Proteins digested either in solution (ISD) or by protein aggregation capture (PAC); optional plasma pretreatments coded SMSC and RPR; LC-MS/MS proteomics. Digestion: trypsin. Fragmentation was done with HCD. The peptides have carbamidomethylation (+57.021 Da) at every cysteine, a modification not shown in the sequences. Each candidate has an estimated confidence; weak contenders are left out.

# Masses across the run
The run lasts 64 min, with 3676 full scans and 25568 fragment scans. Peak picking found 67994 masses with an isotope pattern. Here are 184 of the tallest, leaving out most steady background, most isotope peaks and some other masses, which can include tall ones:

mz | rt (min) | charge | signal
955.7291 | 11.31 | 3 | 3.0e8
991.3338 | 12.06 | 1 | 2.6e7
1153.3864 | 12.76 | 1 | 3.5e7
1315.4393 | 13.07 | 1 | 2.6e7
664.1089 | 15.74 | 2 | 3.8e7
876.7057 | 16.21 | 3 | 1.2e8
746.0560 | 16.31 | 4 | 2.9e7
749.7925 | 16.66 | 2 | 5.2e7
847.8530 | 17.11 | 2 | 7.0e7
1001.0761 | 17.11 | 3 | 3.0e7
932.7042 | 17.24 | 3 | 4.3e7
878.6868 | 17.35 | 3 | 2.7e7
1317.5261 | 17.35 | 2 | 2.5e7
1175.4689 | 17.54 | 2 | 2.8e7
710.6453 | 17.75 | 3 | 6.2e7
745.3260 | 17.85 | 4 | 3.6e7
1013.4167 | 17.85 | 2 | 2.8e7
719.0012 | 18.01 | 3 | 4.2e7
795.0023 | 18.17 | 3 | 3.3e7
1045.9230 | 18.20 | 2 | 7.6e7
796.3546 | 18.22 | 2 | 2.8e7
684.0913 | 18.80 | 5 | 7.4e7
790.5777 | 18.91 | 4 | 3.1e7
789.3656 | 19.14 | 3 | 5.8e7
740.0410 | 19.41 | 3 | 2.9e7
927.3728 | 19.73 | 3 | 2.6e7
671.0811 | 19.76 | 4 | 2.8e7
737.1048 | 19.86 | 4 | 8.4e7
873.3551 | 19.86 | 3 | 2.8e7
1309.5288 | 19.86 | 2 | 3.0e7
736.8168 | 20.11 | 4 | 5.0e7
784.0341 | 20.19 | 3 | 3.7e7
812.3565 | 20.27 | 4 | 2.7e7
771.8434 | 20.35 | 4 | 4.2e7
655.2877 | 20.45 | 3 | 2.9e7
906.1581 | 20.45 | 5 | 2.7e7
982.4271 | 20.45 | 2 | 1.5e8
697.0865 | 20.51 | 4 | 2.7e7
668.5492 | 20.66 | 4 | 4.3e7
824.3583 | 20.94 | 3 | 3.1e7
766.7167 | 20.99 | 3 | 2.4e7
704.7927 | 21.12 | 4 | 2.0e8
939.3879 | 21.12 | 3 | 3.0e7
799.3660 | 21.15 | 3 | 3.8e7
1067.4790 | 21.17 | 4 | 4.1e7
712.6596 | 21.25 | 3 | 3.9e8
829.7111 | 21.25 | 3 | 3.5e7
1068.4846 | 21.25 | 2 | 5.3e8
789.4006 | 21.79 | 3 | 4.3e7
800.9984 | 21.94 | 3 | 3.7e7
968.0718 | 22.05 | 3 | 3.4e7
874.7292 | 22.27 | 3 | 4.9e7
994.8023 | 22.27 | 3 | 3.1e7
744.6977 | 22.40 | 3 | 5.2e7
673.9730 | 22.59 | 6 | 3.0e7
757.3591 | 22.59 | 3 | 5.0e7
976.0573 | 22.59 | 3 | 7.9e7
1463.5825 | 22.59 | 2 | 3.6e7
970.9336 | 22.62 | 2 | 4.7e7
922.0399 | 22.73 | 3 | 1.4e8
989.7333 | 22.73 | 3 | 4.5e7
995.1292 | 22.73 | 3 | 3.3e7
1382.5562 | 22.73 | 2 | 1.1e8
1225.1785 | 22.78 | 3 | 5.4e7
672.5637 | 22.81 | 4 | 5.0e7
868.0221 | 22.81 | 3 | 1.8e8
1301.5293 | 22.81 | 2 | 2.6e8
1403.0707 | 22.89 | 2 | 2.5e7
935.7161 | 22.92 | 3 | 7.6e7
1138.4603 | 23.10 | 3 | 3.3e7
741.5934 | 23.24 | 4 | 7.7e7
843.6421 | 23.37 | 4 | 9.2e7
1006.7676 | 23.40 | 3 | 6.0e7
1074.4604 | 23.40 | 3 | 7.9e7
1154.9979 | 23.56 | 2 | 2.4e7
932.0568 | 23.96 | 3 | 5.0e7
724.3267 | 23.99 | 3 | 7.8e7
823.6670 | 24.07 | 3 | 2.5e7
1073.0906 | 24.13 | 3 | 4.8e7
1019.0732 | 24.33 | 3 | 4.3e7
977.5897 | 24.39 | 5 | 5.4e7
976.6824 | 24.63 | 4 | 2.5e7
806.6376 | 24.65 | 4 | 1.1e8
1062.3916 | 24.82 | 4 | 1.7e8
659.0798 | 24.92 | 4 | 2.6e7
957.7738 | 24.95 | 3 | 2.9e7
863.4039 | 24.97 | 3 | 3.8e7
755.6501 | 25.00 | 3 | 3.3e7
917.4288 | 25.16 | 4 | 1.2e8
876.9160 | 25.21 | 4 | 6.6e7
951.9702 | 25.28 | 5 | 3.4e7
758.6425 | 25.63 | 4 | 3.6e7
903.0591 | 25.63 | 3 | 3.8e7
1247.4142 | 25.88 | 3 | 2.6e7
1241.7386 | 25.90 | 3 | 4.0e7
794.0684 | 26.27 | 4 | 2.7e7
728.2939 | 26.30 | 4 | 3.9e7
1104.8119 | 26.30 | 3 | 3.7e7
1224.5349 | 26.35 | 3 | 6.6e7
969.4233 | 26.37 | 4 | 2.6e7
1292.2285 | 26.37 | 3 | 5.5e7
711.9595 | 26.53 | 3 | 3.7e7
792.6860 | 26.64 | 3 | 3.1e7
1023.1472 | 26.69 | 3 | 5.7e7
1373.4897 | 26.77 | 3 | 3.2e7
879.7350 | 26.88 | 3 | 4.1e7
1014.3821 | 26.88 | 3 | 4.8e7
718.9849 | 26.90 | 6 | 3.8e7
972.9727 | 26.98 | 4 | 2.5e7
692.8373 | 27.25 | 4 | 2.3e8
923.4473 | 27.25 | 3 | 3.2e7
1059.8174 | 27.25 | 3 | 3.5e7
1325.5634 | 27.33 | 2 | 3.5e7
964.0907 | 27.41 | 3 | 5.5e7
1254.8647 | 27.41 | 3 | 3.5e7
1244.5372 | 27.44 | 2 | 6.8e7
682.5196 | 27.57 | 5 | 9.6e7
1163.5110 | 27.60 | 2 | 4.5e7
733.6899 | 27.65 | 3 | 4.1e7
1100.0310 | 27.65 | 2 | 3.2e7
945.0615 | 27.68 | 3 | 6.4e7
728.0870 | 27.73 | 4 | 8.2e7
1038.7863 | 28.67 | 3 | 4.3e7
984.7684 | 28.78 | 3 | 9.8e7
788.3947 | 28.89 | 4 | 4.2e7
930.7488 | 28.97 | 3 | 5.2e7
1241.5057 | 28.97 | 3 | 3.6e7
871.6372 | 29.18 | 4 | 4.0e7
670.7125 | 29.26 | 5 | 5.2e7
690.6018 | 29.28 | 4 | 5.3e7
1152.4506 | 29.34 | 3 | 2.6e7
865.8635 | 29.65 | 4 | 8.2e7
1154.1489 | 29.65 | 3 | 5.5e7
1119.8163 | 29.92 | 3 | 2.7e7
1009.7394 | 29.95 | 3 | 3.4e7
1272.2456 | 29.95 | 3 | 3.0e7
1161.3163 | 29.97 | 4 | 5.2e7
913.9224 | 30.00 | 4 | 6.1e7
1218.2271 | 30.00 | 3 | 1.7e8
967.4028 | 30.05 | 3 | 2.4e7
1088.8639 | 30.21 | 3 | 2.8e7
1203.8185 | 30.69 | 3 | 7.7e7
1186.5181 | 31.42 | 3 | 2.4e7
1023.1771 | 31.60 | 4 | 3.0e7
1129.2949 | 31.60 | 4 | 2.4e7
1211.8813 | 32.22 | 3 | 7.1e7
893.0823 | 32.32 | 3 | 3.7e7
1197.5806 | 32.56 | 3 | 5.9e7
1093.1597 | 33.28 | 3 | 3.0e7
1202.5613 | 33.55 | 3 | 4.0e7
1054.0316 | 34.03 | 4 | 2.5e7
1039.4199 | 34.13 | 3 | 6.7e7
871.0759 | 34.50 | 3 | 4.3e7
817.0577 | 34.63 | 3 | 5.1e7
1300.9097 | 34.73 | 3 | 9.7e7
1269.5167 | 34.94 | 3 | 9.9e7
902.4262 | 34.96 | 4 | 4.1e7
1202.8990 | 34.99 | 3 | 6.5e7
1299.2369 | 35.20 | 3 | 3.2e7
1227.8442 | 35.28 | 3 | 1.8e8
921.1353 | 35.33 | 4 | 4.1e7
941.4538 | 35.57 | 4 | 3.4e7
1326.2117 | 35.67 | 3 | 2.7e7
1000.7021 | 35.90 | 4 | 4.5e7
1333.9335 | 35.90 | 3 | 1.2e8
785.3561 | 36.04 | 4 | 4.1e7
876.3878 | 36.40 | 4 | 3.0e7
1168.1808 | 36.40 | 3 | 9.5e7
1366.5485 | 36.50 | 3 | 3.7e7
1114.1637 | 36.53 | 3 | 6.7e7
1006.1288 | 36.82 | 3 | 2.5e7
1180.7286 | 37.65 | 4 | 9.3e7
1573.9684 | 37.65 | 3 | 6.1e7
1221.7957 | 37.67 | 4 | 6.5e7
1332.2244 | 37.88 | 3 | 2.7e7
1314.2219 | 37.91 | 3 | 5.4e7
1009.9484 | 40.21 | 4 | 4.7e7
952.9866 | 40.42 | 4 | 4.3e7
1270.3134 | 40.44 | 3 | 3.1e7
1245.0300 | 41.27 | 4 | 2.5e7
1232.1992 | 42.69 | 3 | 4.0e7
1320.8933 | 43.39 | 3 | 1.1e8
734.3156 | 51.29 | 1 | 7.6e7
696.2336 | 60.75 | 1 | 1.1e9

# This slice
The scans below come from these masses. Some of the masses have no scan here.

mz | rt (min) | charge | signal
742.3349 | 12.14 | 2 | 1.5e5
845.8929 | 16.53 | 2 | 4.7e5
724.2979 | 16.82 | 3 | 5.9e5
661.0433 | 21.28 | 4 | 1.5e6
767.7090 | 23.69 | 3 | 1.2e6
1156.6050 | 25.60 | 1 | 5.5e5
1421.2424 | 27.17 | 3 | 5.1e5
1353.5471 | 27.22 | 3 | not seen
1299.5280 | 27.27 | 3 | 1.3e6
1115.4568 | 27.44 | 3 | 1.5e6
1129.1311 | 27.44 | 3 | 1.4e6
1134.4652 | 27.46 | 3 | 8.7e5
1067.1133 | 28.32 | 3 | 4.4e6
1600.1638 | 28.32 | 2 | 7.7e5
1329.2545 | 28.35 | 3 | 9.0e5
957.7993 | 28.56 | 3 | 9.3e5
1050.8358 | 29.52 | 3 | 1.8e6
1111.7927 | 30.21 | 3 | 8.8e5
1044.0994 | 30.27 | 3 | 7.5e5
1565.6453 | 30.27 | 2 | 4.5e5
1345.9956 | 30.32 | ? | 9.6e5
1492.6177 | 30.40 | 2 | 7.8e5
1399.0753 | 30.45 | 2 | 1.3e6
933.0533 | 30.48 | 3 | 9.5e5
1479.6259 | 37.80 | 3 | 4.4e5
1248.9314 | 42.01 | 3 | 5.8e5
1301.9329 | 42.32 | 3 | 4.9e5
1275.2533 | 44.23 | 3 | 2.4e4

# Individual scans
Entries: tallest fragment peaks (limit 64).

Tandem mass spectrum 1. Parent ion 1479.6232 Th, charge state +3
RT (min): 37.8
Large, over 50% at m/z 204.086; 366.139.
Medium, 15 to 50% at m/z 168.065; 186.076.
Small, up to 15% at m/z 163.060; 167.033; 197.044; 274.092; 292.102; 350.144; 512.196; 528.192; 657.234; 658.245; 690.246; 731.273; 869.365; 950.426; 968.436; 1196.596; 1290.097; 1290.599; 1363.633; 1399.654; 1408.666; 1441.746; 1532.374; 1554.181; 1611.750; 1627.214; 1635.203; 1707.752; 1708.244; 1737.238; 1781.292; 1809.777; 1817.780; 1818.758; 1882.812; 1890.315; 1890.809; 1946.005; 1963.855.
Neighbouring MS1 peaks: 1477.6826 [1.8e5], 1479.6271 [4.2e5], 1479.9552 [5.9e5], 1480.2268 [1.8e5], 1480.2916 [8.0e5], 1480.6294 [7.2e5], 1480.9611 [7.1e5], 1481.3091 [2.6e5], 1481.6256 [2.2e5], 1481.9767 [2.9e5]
Marked peaks: none made
Best hit: unidentified

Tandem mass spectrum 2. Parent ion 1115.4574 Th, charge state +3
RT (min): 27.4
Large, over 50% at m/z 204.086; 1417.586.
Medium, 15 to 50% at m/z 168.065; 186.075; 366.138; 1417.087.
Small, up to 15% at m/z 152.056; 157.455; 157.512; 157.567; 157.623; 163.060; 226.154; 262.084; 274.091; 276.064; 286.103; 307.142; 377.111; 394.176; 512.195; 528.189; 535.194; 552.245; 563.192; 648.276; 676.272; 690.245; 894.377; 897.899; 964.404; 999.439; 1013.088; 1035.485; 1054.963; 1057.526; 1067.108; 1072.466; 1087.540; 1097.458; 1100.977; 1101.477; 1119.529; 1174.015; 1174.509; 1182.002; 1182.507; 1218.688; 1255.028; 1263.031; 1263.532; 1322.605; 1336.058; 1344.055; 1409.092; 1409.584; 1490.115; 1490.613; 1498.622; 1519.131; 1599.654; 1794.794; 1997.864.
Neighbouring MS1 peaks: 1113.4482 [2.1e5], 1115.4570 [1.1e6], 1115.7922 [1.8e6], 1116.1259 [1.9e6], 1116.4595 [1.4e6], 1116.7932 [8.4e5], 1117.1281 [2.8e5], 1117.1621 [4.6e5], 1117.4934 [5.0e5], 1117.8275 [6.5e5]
Marked peaks:
307.142: y2+ +CK
394.176: y3+ +S
552.245: y5+ +SA
894.377: y8+ +PNM
1119.529: y10+ +PK
262.084: b2+ +TC
377.111: b3+ +D
563.192: b4+ +W
676.272: b5+ +L
535.194: a4+
648.276: a5+
168.065: ox HexNAc-2H2O
186.075: ox HexNAc-H2O
204.086: ox HexNAc
366.138: ox HexHexNAc
512.195: ox HexHexNAcFuc
528.189: ox Hex2HexNAc
897.899: Y0++
999.439: Y1++
1072.466: Y1+Fuc++
1100.977: Y2++
1174.015: Y2+Fuc++
1182.002: Y3++
1263.031: Y4++
1344.055: Y5++
1794.794: Y0+
1997.864: Y1+
226.154: int(PK)
276.064: int(CD)
1101.477: Y2++ 13C
1174.509: Y2+Fuc++ 13C
1182.507: Y3++ 13C
1263.532: Y4++ 13C
Best hit: TCDWLPKPNMSASCK with an N-glycan of about 1550 Da, composition not settled 90%

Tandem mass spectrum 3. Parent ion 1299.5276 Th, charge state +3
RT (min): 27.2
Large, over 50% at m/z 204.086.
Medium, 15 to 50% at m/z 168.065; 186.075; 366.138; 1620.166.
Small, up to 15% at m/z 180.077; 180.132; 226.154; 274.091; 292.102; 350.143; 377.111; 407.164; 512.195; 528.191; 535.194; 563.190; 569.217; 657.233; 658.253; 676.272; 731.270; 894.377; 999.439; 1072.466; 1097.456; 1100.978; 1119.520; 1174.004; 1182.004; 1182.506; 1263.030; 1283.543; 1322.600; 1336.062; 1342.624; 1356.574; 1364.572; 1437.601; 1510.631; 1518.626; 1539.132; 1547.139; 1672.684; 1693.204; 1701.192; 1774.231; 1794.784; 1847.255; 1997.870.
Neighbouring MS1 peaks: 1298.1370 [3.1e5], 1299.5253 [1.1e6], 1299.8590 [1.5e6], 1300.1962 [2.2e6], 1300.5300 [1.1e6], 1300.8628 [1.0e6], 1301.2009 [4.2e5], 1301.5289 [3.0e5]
Marked peaks:
894.377: y8+
1119.520: y10+ +PK
377.111: b3+ +TCD
563.190: b4+ +W
676.272: b5+ +L
535.194: a4+
168.065: ox HexNAc-2H2O
186.075: ox HexNAc-H2O
204.086: ox HexNAc
274.091: ox NeuAc-H2O
292.102: ox NeuAc
366.138: ox HexHexNAc
512.195: ox HexHexNAcFuc
528.191: ox Hex2HexNAc
657.233: ox HexHexNAcNeuAc
999.439: Y1++
1072.466: Y1+Fuc++
1100.978: Y2++
1174.004: Y2+Fuc++
1182.004: Y3++
1263.030: Y4++
1794.784: Y0+
1997.870: Y1+
226.154: int(PK)
1182.506: Y3++ 13C
Best hit: TCDWLPKPN[+2100.7615]MSASCK at M+1 90%

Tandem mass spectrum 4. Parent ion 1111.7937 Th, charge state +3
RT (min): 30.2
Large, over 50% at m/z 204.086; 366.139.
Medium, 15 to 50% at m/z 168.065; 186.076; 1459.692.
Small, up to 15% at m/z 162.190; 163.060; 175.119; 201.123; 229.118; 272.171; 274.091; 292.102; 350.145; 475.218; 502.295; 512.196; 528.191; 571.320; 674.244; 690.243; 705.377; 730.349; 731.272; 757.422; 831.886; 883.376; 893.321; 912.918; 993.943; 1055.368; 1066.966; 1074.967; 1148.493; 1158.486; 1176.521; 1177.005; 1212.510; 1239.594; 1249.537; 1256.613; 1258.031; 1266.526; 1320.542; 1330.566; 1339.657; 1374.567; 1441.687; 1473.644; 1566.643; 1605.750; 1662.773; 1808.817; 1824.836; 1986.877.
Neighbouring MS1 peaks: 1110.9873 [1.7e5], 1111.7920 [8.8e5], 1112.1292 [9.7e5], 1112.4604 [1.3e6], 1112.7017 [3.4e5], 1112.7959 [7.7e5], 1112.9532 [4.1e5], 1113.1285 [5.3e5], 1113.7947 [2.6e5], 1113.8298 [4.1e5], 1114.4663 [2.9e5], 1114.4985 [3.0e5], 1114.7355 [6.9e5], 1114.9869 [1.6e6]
Marked peaks:
502.295: y5+
229.118: b2+ +DI
883.376: b8+
475.218: b4-H2O+
201.123: a2+
168.065: ox HexNAc-2H2O
186.076: ox HexNAc-H2O
204.086: ox HexNAc
366.139: ox HexHexNAc
512.196: ox HexHexNAcFuc
528.191: ox Hex2HexNAc
730.349: Y1++
831.886: Y2++
912.918: Y3++
993.943: Y4++
1074.967: Y5++
1256.613: Y0+
1459.692: Y1+
1605.750: Y1+Fuc+
1662.773: Y2+
1808.817: Y2+Fuc+
1824.836: Y3+
1986.877: Y4+
Best hit: DIYTFDGALNK, glycosylated (about 2077 Da of glycan, composition uncertain) 90%

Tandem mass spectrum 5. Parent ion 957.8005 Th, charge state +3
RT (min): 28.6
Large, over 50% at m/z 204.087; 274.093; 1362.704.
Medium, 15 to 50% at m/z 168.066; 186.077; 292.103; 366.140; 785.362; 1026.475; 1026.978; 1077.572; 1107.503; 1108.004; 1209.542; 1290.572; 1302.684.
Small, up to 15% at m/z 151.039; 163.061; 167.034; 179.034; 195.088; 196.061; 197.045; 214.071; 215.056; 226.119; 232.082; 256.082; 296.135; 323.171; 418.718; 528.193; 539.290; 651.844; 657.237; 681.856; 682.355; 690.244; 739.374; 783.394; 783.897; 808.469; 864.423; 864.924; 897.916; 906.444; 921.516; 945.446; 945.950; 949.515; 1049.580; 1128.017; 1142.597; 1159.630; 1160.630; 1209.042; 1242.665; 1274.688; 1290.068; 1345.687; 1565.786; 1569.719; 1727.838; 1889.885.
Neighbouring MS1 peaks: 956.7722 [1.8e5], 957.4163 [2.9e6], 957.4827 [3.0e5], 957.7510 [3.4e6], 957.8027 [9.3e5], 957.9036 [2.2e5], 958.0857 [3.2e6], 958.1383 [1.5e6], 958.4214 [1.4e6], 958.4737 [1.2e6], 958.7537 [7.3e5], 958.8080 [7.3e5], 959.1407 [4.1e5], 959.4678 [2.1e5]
Marked peaks:
1569.719: y14+
785.362: y14++
897.916: y16++ +PQ
682.355: b6+
739.374: b7+ +G
418.718: b8++ +P
949.515: b9+ +L
1077.572: b10+ +Q
539.290: b10++
1302.684: b12+ +PQ
651.844: b12++
921.516: a9+
1049.580: a10+
1274.688: a12+
Best hit: VERPEAGPLQPQPPQIQNGPMNGCEK 60%

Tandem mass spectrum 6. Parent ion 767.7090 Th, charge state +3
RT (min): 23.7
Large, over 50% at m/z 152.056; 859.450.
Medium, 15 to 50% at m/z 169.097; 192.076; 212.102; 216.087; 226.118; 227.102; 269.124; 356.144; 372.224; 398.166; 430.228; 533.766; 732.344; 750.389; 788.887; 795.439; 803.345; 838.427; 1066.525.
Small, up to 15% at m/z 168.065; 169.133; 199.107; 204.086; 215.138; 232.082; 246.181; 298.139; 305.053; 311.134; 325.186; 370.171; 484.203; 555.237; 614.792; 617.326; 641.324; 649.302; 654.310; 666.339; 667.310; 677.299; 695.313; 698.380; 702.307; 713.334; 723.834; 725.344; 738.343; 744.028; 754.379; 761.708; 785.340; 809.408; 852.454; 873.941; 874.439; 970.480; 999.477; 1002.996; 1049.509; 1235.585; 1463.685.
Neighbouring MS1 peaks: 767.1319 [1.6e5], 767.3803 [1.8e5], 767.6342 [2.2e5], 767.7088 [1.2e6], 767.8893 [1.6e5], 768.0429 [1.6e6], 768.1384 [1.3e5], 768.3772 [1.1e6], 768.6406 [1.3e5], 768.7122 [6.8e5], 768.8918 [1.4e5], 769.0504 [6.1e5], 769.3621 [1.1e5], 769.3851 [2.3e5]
Marked peaks:
372.224: y3+ +PQK
617.326: y6+ +SSA
754.379: y7+ +H
1066.525: y10+ +PSQ
533.766: y10++
1463.685: y14+
732.344: y14++
788.887: y15++ +L
873.941: y17++ +GL
744.028: y21+++
169.097: b2+ +AP
298.139: b3+ +E
555.237: b5+ +EQ
725.344: b7+ +GL
838.427: b8+ +L
1235.585: b12+
723.834: y14-NH3++
761.708: precursor-H2O+++
269.124: int(PNG)
325.186: int(LPN)
356.144: int(PEE)
398.166: int(PNGE)
484.203: int(PEEQ)
654.310: int(PEEQGL)
874.439: y17++ 13C
Best hit: APEEQGLLPNGEPSQHSSAPQK 90%

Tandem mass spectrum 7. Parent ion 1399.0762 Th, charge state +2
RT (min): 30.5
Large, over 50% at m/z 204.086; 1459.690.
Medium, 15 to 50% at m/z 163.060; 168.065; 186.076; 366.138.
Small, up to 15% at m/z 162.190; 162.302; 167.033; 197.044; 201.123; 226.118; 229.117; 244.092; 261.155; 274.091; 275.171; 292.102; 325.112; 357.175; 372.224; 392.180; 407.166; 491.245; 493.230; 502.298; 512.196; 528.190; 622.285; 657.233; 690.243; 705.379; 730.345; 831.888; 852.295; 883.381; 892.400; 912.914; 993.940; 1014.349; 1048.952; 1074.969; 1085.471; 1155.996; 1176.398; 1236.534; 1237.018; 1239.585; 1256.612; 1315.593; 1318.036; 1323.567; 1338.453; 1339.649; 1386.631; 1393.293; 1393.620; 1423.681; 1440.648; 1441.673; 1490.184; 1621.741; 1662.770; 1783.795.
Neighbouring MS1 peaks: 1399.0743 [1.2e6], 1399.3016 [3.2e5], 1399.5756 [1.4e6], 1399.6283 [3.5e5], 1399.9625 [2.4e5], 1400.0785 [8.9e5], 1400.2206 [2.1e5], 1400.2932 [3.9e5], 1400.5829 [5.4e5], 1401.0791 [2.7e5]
Marked peaks:
261.155: y2+ +NK
502.298: y5+ +GAL
229.117: b2+ +DI
392.180: b3+ +Y
493.230: b4+ +T
883.381: b8+
622.285: b5-H2O+
201.123: a2+
168.065: ox HexNAc-2H2O
186.076: ox HexNAc-H2O
204.086: ox HexNAc
366.138: ox HexHexNAc
528.190: ox Hex2HexNAc
730.345: Y1++
831.888: Y2++
912.914: Y3++
993.940: Y4++
1074.969: Y5++
1256.612: Y0+
1459.690: Y1+
1662.770: Y2+
244.092: int(DGA)
357.175: int(DGAL)
Best hit: DIYTFDGALNK with an N-glycan of about 1541 Da, composition not settled 90%

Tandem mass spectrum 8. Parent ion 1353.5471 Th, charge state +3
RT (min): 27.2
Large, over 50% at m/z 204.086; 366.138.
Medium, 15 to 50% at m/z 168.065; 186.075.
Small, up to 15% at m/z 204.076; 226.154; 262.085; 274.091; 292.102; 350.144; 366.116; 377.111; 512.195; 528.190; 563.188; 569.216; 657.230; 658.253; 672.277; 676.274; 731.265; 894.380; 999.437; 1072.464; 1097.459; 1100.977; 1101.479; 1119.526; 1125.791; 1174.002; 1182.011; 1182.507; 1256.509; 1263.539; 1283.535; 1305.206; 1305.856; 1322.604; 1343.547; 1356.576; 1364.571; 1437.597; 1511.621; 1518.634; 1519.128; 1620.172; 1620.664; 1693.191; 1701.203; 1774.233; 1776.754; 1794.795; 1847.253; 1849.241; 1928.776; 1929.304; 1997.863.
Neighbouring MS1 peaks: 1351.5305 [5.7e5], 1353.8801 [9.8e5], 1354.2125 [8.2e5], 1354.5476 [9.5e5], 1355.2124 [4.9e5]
Marked peaks:
894.380: y8+
1119.526: y10+ +PK
262.085: b2+ +TC
377.111: b3+ +D
563.188: b4+ +W
676.274: b5+ +L
168.065: ox HexNAc-2H2O
186.075: ox HexNAc-H2O
204.086: ox HexNAc
274.091: ox NeuAc-H2O
292.102: ox NeuAc
366.138: ox HexHexNAc
512.195: ox HexHexNAcFuc
528.190: ox Hex2HexNAc
657.230: ox HexHexNAcNeuAc
999.437: Y1++
1072.464: Y1+Fuc++
1100.977: Y2++
1174.002: Y2+Fuc++
1182.011: Y3++
1794.795: Y0+
1997.863: Y1+
226.154: int(PK)
1101.479: Y2++ 13C
1182.507: Y3++ 13C
Best hit: TCDWLPKPN[+2262.8143]MSASCK at M+1 90%

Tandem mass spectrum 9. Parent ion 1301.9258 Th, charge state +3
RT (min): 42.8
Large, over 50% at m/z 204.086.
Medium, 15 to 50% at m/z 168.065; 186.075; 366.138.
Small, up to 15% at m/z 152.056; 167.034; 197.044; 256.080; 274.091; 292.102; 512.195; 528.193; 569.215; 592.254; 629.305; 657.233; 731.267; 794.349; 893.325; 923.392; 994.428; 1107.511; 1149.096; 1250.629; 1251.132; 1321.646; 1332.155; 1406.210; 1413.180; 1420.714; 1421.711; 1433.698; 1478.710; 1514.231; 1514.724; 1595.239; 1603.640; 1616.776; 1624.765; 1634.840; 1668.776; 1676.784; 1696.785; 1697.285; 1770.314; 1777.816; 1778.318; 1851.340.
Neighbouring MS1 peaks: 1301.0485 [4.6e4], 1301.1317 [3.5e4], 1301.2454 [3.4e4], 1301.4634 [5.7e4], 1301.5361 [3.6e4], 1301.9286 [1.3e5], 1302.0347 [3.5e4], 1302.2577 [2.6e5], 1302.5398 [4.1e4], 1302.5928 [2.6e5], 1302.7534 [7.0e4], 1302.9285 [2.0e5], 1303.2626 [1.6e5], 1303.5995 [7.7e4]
Marked peaks:
592.254: y5+
794.349: y7+ +TT
923.392: y8+ +E
994.428: y9+ +A
1107.511: y10+ +L
1321.646: y12+ +TI
1420.714: y13+ +V
1634.840: y15+ +TI
168.065: ox HexNAc-2H2O
186.075: ox HexNAc-H2O
204.086: ox HexNAc
366.138: ox HexHexNAc
512.195: ox HexHexNAcFuc
528.193: ox Hex2HexNAc
1149.096: Y1++
1250.629: Y2++
1251.132: Y2++ 13C
1421.711: y13+ 13C
Best hit: FVNVTIVTILAETTSDNEK, glycosylated (about 1810 Da of glycan, composition uncertain) 90%

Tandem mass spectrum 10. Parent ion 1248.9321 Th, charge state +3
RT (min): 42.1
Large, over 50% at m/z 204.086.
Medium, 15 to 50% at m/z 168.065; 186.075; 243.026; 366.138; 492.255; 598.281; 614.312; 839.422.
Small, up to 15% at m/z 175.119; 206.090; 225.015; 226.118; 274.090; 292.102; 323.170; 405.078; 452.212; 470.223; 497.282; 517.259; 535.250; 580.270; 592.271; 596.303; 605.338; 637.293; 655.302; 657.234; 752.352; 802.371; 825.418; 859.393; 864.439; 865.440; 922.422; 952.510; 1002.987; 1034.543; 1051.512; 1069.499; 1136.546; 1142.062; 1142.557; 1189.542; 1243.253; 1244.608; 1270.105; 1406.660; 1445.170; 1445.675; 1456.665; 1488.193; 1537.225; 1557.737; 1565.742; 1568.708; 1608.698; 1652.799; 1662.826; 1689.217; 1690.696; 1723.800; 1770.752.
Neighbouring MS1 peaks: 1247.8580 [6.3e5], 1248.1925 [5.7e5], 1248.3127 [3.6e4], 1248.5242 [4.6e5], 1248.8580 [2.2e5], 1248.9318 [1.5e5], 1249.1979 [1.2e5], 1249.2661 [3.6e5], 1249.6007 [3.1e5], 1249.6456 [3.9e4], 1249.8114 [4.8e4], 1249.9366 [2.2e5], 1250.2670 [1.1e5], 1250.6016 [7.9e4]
Marked peaks:
175.119: y1+ +R
497.282: y4+ +PPQ
825.418: y8+
1051.512: y10+ +PE
1537.225: b29++
517.259: y10-H2O++
204.086: b4-H2O++
323.170: int(PPQ)
Best hit: EHASSCPPSITNSMVDIPIVLINGCPEPGSSPPQR at M+1 20%; alternatively M[+15.9949]SGESDQPQPGPSHAGLYLEHRERDQAGVPGGVIR at M+1 5%
More than one sequence is compatible with the scan.

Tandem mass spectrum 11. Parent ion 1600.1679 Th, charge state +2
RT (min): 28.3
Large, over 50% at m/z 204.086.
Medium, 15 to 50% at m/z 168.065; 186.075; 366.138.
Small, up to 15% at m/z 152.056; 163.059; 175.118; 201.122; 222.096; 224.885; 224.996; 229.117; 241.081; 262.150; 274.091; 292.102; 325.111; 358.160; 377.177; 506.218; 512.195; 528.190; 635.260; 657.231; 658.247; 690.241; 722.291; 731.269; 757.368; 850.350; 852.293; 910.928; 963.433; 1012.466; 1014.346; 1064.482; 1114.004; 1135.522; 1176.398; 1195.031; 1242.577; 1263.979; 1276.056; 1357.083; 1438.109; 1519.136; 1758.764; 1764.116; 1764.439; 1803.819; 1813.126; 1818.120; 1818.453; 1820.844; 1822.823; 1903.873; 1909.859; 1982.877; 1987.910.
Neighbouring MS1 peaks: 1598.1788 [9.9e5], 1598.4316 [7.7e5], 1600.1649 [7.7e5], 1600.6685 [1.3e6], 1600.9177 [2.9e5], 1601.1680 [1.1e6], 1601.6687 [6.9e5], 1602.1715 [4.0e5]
Marked peaks:
175.118: y1+ +R
262.150: y2+ +S
377.177: y3+ +D
506.218: y4+ +E
635.260: y5+ +E
722.291: y6+ +S
850.350: y7+ +Q
963.433: y8+ +L
1064.482: y9+ +T
1135.522: y10+ +A
229.117: b2+ +DL
358.160: b3+ +E
757.368: b7+
201.122: a2+
168.065: ox HexNAc-2H2O
186.075: ox HexNAc-H2O
204.086: ox HexNAc
366.138: ox HexHexNAc
528.190: ox Hex2HexNAc
910.928: Y0++
1012.466: Y1++
1114.004: Y2++
1195.031: Y3++
1276.056: Y4++
1357.083: Y5++
1820.844: Y0+
Best hit: DLEITNATLQSEEDSR carrying about 1378 Da of N-glycan of unsettled composition 90%

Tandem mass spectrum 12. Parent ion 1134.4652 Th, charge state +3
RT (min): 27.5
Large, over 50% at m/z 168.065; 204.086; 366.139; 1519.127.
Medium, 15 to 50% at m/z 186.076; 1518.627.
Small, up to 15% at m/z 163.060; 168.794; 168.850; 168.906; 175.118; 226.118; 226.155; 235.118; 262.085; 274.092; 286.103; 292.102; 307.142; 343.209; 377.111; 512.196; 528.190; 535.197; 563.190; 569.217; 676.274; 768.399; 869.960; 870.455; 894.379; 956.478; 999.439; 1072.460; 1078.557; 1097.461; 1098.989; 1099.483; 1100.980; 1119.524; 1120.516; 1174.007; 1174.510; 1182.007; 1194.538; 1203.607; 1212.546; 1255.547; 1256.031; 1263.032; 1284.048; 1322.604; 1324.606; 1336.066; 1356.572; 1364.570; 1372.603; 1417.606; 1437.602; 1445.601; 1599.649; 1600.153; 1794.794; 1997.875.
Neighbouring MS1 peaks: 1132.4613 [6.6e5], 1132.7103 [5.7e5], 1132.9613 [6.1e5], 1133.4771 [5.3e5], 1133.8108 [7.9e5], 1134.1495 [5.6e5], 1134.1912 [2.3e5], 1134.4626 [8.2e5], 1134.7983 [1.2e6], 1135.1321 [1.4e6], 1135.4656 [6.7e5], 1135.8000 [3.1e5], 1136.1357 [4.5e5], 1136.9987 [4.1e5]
Marked peaks:
307.142: y2+ +CK
894.379: y8+
1119.524: y10+ +PK
262.085: b2+ +TC
377.111: b3+ +D
563.190: b4+ +W
676.274: b5+ +L
535.197: a4+
168.065: ox HexNAc-2H2O
186.076: ox HexNAc-H2O
204.086: ox HexNAc
366.139: ox HexHexNAc
512.196: ox HexHexNAcFuc
528.190: ox Hex2HexNAc
999.439: Y1++
1072.460: Y1+Fuc++
1100.980: Y2++
1174.007: Y2+Fuc++
1182.007: Y3++
1263.032: Y4++
1794.794: Y0+
1997.875: Y1+
226.155: int(PK)
1174.510: Y2+Fuc++ 13C
Best hit: TCDWLPKPNMSASCK carrying about 1607 Da of N-glycan of unsettled composition 90%

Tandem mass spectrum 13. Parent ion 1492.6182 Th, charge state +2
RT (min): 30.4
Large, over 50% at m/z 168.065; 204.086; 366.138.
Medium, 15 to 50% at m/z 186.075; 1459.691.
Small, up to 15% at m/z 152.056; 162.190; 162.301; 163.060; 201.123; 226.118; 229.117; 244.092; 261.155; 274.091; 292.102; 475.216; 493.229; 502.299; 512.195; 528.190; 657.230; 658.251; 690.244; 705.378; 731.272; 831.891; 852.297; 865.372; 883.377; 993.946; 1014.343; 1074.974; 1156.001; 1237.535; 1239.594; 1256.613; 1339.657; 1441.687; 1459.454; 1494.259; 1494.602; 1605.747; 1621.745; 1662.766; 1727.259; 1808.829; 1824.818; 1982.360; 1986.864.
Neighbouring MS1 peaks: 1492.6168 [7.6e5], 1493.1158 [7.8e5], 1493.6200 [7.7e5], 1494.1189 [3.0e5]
Marked peaks:
261.155: y2+ +NK
502.299: y5+ +GAL
229.117: b2+ +DI
493.229: b4+ +YT
883.377: b8+
475.216: b4-H2O+
865.372: b8-H2O+
201.123: a2+
168.065: ox HexNAc-2H2O
186.075: ox HexNAc-H2O
204.086: ox HexNAc
366.138: ox HexHexNAc
512.195: ox HexHexNAcFuc
528.190: ox Hex2HexNAc
831.891: Y2++
993.946: Y4++
1074.974: Y5++
1256.613: Y0+
1459.691: Y1+
1605.747: Y1+Fuc+
1662.766: Y2+
1808.829: Y2+Fuc+
1824.818: Y3+
1986.864: Y4+
244.092: int(DGA)
Best hit: DIYTFDGALNK carrying about 1728 Da of N-glycan of unsettled composition 90%

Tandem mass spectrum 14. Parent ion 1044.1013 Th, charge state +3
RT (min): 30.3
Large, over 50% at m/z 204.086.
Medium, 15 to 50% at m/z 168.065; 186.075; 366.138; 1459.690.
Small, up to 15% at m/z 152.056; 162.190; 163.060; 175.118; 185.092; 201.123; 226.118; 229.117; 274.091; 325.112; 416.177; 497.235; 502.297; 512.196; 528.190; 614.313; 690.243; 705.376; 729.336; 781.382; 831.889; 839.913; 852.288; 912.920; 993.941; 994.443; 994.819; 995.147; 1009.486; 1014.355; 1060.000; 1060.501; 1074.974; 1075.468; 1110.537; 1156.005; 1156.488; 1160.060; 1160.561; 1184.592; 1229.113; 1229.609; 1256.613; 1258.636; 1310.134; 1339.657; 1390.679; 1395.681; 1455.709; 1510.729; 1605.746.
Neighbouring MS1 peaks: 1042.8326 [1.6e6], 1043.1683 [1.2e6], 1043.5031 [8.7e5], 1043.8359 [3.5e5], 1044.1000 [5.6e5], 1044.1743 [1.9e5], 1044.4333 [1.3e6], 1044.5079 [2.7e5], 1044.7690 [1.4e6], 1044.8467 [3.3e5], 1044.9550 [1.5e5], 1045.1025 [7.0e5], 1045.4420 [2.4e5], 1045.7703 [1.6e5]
Marked peaks:
502.297: y5+
229.117: b2+ +DI
201.123: a2+
168.065: ox HexNAc-2H2O
186.075: ox HexNAc-H2O
204.086: ox HexNAc
366.138: ox HexHexNAc
512.196: ox HexHexNAcFuc
528.190: ox Hex2HexNAc
831.889: Y2++
912.920: Y3++
993.941: Y4++
1074.974: Y5++
1256.613: Y0+
1459.690: Y1+
1605.746: Y1+Fuc+
994.443: Y4++ 13C
1075.468: Y5++ 13C
Best hit: DIYTFDGALNK plus an N-glycan near 1874 Da; its composition is open 90%

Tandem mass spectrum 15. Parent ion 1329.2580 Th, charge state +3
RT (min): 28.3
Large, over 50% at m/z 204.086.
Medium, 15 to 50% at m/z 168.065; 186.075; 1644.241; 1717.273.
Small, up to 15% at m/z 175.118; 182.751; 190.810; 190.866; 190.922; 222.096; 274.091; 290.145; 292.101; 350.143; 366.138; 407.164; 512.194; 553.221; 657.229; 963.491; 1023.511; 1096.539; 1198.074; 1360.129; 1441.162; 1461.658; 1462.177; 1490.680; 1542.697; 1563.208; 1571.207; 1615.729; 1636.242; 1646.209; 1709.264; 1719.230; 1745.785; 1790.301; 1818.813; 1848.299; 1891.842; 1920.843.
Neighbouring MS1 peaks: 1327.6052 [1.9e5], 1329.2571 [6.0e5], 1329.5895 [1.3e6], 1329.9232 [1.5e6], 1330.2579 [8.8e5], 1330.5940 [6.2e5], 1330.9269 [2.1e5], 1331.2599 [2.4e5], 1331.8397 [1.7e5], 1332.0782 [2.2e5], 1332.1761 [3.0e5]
Marked peaks: none made
Best hit: none found

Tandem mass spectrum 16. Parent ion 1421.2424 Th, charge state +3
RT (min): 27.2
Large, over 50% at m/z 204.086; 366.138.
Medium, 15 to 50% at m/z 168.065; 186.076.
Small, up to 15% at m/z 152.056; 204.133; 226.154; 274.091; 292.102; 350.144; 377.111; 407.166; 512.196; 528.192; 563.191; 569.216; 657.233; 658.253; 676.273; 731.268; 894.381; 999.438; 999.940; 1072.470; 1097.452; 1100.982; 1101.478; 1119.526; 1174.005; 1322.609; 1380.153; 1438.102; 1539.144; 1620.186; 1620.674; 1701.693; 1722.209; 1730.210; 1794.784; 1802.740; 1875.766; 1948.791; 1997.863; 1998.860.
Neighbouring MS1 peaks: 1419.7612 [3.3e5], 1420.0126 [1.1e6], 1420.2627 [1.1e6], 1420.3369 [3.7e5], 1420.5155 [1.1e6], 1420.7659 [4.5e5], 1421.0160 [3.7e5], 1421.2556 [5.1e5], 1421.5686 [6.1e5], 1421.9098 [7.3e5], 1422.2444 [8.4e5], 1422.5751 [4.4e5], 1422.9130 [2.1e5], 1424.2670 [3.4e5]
Marked peaks:
894.381: y8+
1119.526: y10+ +PK
377.111: b3+ +TCD
563.191: b4+ +W
676.273: b5+ +L
168.065: ox HexNAc-2H2O
186.076: ox HexNAc-H2O
204.086: ox HexNAc
274.091: ox NeuAc-H2O
292.102: ox NeuAc
366.138: ox HexHexNAc
512.196: ox HexHexNAcFuc
528.192: ox Hex2HexNAc
657.233: ox HexHexNAcNeuAc
999.438: Y1++
1072.470: Y1+Fuc++
1100.982: Y2++
1174.005: Y2+Fuc++
1794.784: Y0+
1997.863: Y1+
226.154: int(PK)
999.940: Y1++ 13C
1101.478: Y2++ 13C
1998.860: Y1+ 13C
Best hit: TCDWLPKPN[+2465.8937]MSASCK at M+1 90%

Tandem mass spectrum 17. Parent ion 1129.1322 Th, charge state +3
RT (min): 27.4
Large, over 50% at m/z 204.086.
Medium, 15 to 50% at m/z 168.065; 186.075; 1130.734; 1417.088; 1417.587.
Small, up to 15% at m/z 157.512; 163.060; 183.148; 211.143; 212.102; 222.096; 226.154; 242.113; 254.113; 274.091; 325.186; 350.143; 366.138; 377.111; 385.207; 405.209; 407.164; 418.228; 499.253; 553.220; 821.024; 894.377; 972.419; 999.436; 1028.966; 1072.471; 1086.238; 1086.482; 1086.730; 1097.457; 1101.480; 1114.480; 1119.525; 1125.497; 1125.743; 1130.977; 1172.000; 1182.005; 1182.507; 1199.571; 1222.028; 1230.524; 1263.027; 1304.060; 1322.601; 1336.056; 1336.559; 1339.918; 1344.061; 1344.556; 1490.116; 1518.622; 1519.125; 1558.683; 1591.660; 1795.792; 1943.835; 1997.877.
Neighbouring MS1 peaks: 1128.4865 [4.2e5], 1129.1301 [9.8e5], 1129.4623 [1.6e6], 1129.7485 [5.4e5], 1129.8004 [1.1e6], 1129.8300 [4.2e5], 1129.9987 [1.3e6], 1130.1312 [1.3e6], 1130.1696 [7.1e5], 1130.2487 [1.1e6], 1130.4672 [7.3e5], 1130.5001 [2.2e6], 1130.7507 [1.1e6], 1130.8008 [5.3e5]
Marked peaks:
894.377: y8+
1119.525: y10+ +PK
377.111: b3+ +TCD
168.065: ox HexNAc-2H2O
186.075: ox HexNAc-H2O
204.086: ox HexNAc
366.138: ox HexHexNAc
999.436: Y1++
1072.471: Y1+Fuc++
1182.005: Y3++
1263.027: Y4++
1344.061: Y5++
1997.877: Y1+
1182.507: Y3++ 13C
1344.556: Y5++ 13C
Best hit: TCDWLPKPNMSASCK carrying about 1591 Da of N-glycan of unsettled composition 90%

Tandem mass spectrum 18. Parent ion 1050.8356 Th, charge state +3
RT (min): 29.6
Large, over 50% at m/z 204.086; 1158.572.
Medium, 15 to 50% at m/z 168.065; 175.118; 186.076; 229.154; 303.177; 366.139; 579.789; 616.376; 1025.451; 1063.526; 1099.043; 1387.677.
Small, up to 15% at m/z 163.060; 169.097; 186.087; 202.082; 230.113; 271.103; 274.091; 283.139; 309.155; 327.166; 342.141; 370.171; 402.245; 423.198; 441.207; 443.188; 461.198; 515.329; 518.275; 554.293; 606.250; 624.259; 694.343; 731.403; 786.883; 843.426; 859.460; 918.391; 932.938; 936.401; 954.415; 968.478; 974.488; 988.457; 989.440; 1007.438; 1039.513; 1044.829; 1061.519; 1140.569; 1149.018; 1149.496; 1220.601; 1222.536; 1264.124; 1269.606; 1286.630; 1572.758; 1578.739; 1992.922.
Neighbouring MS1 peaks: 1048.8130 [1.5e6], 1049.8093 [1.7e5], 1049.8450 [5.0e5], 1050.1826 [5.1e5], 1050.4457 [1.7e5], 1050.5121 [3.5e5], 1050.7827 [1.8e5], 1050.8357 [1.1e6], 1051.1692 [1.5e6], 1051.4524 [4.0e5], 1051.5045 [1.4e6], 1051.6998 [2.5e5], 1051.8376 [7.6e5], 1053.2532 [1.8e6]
Marked peaks:
175.118: y1+ +R
303.177: y2+ +Q
402.245: y3+ +V
515.329: y4+ +L
616.376: y5+ +T
731.403: y6+ +D
859.460: y7+ +Q
974.488: y8+ +D
1061.519: y9+ +S
1158.572: y10+ +P
579.789: y10++
1286.630: y11+ +Q
1387.677: y12+ +T
694.343: y12++
1572.758: y14+ +GQ
786.883: y14++
843.426: y15++ +L
1063.526: y20++
1099.043: y21++ +A
1220.601: y24++ +GSV
1264.124: y25++ +S
202.082: b2+ +SN
461.198: b5+ +SAT
624.259: b6+ +Y
954.415: b10+
1025.451: b11+ +A
1578.739: b17+
1992.922: b21+
1140.569: y10-H2O+
1269.606: y11-NH3+
271.103: b3-H2O+
342.141: b4-H2O+
443.188: b5-H2O+
606.250: b6-H2O+
936.401: b10-H2O+
1007.438: b11-H2O+
1044.829: precursor-H2O+++
169.097: int(AP)
186.087: int(AN)
230.113: int(QT)
283.139: int(PAN)
309.155: int(TQP-H2O)
327.166: int(TQP)
370.171: int(PANS)
441.207: int(PANSA)
554.293: int(PANSAL)
Best hit: SNSATYSGSVAPANSALGQTQPSDQDTLVQR 99%

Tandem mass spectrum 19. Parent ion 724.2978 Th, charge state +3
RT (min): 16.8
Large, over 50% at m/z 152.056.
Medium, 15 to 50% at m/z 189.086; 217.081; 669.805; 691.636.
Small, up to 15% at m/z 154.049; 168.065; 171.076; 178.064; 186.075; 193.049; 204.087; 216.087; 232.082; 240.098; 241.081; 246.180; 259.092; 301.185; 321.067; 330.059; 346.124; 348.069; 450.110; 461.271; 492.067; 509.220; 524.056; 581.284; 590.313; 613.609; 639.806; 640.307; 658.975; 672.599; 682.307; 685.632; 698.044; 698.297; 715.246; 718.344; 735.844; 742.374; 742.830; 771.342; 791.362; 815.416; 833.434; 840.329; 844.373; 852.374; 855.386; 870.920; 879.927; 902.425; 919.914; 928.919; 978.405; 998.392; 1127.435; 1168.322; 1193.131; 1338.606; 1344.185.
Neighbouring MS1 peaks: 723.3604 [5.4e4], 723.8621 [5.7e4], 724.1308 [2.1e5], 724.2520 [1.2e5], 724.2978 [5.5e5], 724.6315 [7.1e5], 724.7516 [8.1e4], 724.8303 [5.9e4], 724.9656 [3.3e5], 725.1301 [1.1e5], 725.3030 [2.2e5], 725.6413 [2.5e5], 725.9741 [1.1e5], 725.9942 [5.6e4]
Marked peaks:
246.180: y2+ +VK
461.271: y4+ +TN
590.313: y5+ +E
833.434: y7+ +KD
217.081: b2+ +SE
346.124: b3+ +E
815.416: y7-H2O+
735.844: y13-H3PO4++
928.919: y16-H3PO4++
189.086: a2+
691.636: precursor-H3PO4+++
Best hit: SEEEQS[+79.9663]SSS[+79.9663]VKKDETNVK 20%; alternatively SEEEQS[+79.9663]S[+79.9663]SSVKKDETNVK 15%; alternatively SEEEQSS[+79.9663]SS[+79.9663]VKKDETNVK 15%; alternatively SEEEQS[+79.9663]SS[+79.9663]SVKKDETNVK 10%
The site of the modification is ambiguous.

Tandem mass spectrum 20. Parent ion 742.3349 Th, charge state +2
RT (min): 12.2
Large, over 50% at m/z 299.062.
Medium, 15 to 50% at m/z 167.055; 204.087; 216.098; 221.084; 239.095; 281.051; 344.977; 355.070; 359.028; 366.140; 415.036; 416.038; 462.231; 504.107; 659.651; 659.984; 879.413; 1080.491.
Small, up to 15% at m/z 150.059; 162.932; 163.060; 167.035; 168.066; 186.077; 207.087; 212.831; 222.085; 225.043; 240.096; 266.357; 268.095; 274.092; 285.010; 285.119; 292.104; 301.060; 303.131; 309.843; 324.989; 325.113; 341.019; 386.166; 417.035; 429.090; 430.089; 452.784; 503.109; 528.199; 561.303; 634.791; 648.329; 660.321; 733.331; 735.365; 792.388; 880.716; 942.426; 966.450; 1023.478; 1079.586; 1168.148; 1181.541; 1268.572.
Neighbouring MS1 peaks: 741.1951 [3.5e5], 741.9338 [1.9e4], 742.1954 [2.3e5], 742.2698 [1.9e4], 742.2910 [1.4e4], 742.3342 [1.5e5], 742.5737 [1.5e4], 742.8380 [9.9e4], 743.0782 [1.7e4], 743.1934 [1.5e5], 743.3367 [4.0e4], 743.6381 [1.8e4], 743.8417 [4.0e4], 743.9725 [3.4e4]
Marked peaks:
462.231: y6+
561.303: y7+ +V
648.329: y8+ +S
735.365: y9+ +S
792.388: y10+ +G
879.413: y11+ +S
966.450: y12+ +S
1023.478: y13+ +G
1080.491: y14+ +G
1181.541: y15+ +T
1268.572: y16+ +S
634.791: y16++
216.098: b2+ +TN
303.131: b3+ +S
285.119: b3-H2O+
386.166: b4-H2O+
733.331: precursor-H2O++
Best hit: TNSTGGSSGSSVGGGSGK 99%

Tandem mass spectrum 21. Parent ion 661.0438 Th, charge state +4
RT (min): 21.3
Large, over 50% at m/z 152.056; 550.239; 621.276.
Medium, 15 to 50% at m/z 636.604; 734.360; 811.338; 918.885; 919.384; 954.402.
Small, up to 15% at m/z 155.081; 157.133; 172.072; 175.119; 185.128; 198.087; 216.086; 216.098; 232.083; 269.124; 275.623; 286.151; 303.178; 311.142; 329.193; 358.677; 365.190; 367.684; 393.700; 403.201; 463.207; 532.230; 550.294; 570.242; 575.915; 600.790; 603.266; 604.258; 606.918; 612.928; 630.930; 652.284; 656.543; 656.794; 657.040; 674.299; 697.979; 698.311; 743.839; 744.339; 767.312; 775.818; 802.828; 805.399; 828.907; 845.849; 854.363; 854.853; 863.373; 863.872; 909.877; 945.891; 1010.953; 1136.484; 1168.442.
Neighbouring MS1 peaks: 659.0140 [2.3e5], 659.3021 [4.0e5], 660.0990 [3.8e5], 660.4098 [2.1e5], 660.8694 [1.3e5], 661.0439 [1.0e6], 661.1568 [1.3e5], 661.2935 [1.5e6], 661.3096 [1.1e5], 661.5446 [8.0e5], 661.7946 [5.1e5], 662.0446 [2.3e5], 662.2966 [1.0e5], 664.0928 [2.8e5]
Marked peaks:
175.119: y1+ +R
303.178: y2+ +Q
463.207: y3+ +C
550.239: y4+ +S
275.623: y4++
621.276: y5+ +A
311.142: y5++
734.360: y6+ +L
367.684: y6++
805.399: y7+ +A
403.201: y7++
172.072: b2+ +GN
1136.484: b10+
775.818: b14++
811.338: b15++ +A
854.853: b16++ +S
570.242: b16+++
918.885: b17++ +Q
612.928: b17+++
954.402: b18++ +A
636.604: b18+++
1010.953: b19++ +L
674.299: b19+++
697.979: b20+++ +A
286.151: y2-NH3+
532.230: y4-H2O+
603.266: y5-H2O+
358.677: y6-H2O++
744.339: y14-H2O++
767.312: b14-NH3++
802.828: b15-NH3++
845.849: b16-H2O++
909.877: b17-H2O++
945.891: b18-NH3++
656.543: precursor-H2O++++
157.133: int(AL-CO)
185.128: int(AL)
198.087: int(SQ-H2O)
216.098: int(SQ)
656.794: precursor-H2O++++ 13C
657.040: precursor-H2O++++ 13C2
698.311: b20+++ 13C
919.384: b17++ 13C
Best hit: GNNGQIHYDHQNDGASQALASCQR 99%

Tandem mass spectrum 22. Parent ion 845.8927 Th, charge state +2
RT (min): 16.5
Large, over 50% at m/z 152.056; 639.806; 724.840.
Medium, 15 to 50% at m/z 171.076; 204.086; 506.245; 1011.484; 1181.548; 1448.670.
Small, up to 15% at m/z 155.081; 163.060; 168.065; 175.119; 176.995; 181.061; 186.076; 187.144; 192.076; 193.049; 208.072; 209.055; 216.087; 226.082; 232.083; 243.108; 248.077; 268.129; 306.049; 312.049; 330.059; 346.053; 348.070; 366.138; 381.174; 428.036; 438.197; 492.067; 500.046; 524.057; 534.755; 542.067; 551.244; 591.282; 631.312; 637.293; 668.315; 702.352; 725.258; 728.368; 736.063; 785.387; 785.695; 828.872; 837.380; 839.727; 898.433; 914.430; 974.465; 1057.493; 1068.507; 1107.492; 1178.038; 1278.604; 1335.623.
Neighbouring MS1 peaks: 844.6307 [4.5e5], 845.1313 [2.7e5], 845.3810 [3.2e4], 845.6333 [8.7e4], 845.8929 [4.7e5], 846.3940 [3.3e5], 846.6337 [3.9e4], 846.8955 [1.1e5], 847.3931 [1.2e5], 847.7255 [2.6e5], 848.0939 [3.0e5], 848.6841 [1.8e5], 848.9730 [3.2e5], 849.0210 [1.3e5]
Marked peaks:
175.119: y1+ +R
631.312: y7+
728.368: y8+ +P
785.387: y9+ +G
898.433: y10+ +P[+15.9949]
1011.484: y11+ +P[+15.9949]
506.245: y11++
1068.507: y12+ +G
534.755: y12++
1181.548: y13+ +P[+15.9949]
591.282: y13++
1278.604: y14+ +P
639.806: y14++
1335.623: y15+ +G
668.315: y15++
1448.670: y16+ +P[+15.9949]
724.840: y16++
243.108: b2+ +NQ
226.082: b2-NH3+
837.380: precursor-NH3++
155.081: int(GP)
171.076: int(P[+15.9949]G)
268.129: int(P[+15.9949]GP)
381.174: int(P[+15.9949]GPP[+15.9949])
438.197: int(P[+15.9949]GPP[+15.9949]G)
551.244: int(P[+15.9949]GPP[+15.9949]GP[+15.9949])
Best hit: NQP[+15.9949]GPP[+15.9949]GP[+15.9949]P[+15.9949]GPP[+15.9949]GSAGAR 75%

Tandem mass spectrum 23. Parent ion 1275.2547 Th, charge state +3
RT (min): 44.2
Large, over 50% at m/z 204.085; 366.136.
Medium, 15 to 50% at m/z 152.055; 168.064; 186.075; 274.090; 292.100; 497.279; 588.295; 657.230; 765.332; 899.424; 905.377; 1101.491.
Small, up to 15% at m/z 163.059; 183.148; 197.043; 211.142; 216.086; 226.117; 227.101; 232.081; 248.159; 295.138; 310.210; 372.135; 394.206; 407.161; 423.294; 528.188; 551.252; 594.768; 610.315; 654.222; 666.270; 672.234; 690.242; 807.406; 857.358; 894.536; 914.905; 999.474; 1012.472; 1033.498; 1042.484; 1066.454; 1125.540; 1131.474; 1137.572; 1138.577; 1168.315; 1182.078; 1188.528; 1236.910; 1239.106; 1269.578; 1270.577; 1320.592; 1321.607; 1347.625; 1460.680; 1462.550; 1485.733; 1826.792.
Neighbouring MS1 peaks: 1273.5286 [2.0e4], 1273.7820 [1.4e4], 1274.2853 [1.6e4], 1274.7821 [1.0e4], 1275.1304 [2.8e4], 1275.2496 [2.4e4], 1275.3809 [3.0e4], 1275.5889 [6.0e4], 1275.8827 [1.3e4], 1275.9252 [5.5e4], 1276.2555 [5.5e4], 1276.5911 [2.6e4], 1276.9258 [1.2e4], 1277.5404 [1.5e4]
Marked peaks:
497.279: y4+
905.377: y8+
1131.474: y10+ +PE
999.474: y18++
672.234: b6+
1066.454: b10+
857.358: b16++
1826.792: b17+ +I
807.406: y8-H3PO4+
1033.498: y10-H3PO4+
1320.592: y24-NH3++
407.161: b4-H2O+
204.085: b4-H2O++
654.222: b6-H2O+
1269.578: precursor-NH3+++
310.210: int(PIV)
423.294: int(IPIV)
610.315: int(PPSITN)
Best hit: EHASSCPPSITNSMVDIPIVLINGCPEPGSS[+79.9663]PPQR 50%; alternatively EHASSCPPSITNSMVDIPIVLINGCPEPGS[+79.9663]SPPQR 10%
The site of the modification is ambiguous.

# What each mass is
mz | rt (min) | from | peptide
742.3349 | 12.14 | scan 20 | TNSTGGSSGSSVGGGSGK
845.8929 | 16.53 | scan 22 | NQP[+15.9949]GPP[+15.9949]GP[+15.9949]P[+15.9949]GPP[+15.9949]GSAGAR (uncertain)
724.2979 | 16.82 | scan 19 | SEEEQS[+79.9663]SSS[+79.9663]VKKDETNVK (only a guess)
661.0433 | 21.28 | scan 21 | GNNGQIHYDHQNDGASQALASCQR
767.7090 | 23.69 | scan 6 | APEEQGLLPNGEPSQHSSAPQK
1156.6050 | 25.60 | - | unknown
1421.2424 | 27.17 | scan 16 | TCDWLPKPN[+2465.8937]MSASCK at M+1
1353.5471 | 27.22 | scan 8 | TCDWLPKPN[+2262.8143]MSASCK at M+1
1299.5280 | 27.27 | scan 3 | TCDWLPKPN[+2100.7615]MSASCK at M+1
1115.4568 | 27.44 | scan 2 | TCDWLPKPNMSASCK carrying about 1550 Da of N-glycan of unsettled composition
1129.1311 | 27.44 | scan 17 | TCDWLPKPNMSASCK plus an N-glycan near 1591 Da; its composition is open
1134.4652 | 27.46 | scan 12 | TCDWLPKPNMSASCK plus an N-glycan near 1607 Da; its composition is open
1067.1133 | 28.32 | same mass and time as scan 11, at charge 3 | DLEITNATLQSEEDSR, glycosylated (about 1378 Da of glycan, composition uncertain)
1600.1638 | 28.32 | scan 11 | DLEITNATLQSEEDSR carrying about 1378 Da of N-glycan of unsettled composition
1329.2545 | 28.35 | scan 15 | unknown
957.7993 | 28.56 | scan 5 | VERPEAGPLQPQPPQIQNGPMNGCEK (uncertain)
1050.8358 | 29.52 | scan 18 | SNSATYSGSVAPANSALGQTQPSDQDTLVQR
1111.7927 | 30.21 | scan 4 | DIYTFDGALNK carrying about 2077 Da of N-glycan of unsettled composition
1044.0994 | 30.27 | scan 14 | DIYTFDGALNK carrying about 1874 Da of N-glycan of unsettled composition
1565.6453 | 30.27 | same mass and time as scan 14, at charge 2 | DIYTFDGALNK carrying about 1874 Da of N-glycan of unsettled composition
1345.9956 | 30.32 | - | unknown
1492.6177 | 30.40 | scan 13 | DIYTFDGALNK, glycosylated (about 1728 Da of glycan, composition uncertain)
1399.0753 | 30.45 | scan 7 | DIYTFDGALNK with an N-glycan of about 1541 Da, composition not settled
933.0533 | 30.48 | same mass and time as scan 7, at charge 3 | DIYTFDGALNK carrying about 1541 Da of N-glycan of unsettled composition
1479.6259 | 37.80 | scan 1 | unknown
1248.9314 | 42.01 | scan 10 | EHASSCPPSITNSMVDIPIVLINGCPEPGSSPPQR at M+1 (only a guess)
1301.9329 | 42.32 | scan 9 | FVNVTIVTILAETTSDNEK, glycosylated (about 1810 Da of glycan, composition uncertain)
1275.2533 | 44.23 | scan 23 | EHASSCPPSITNSMVDIPIVLINGCPEPGSS[+79.9663]PPQR (only a guess)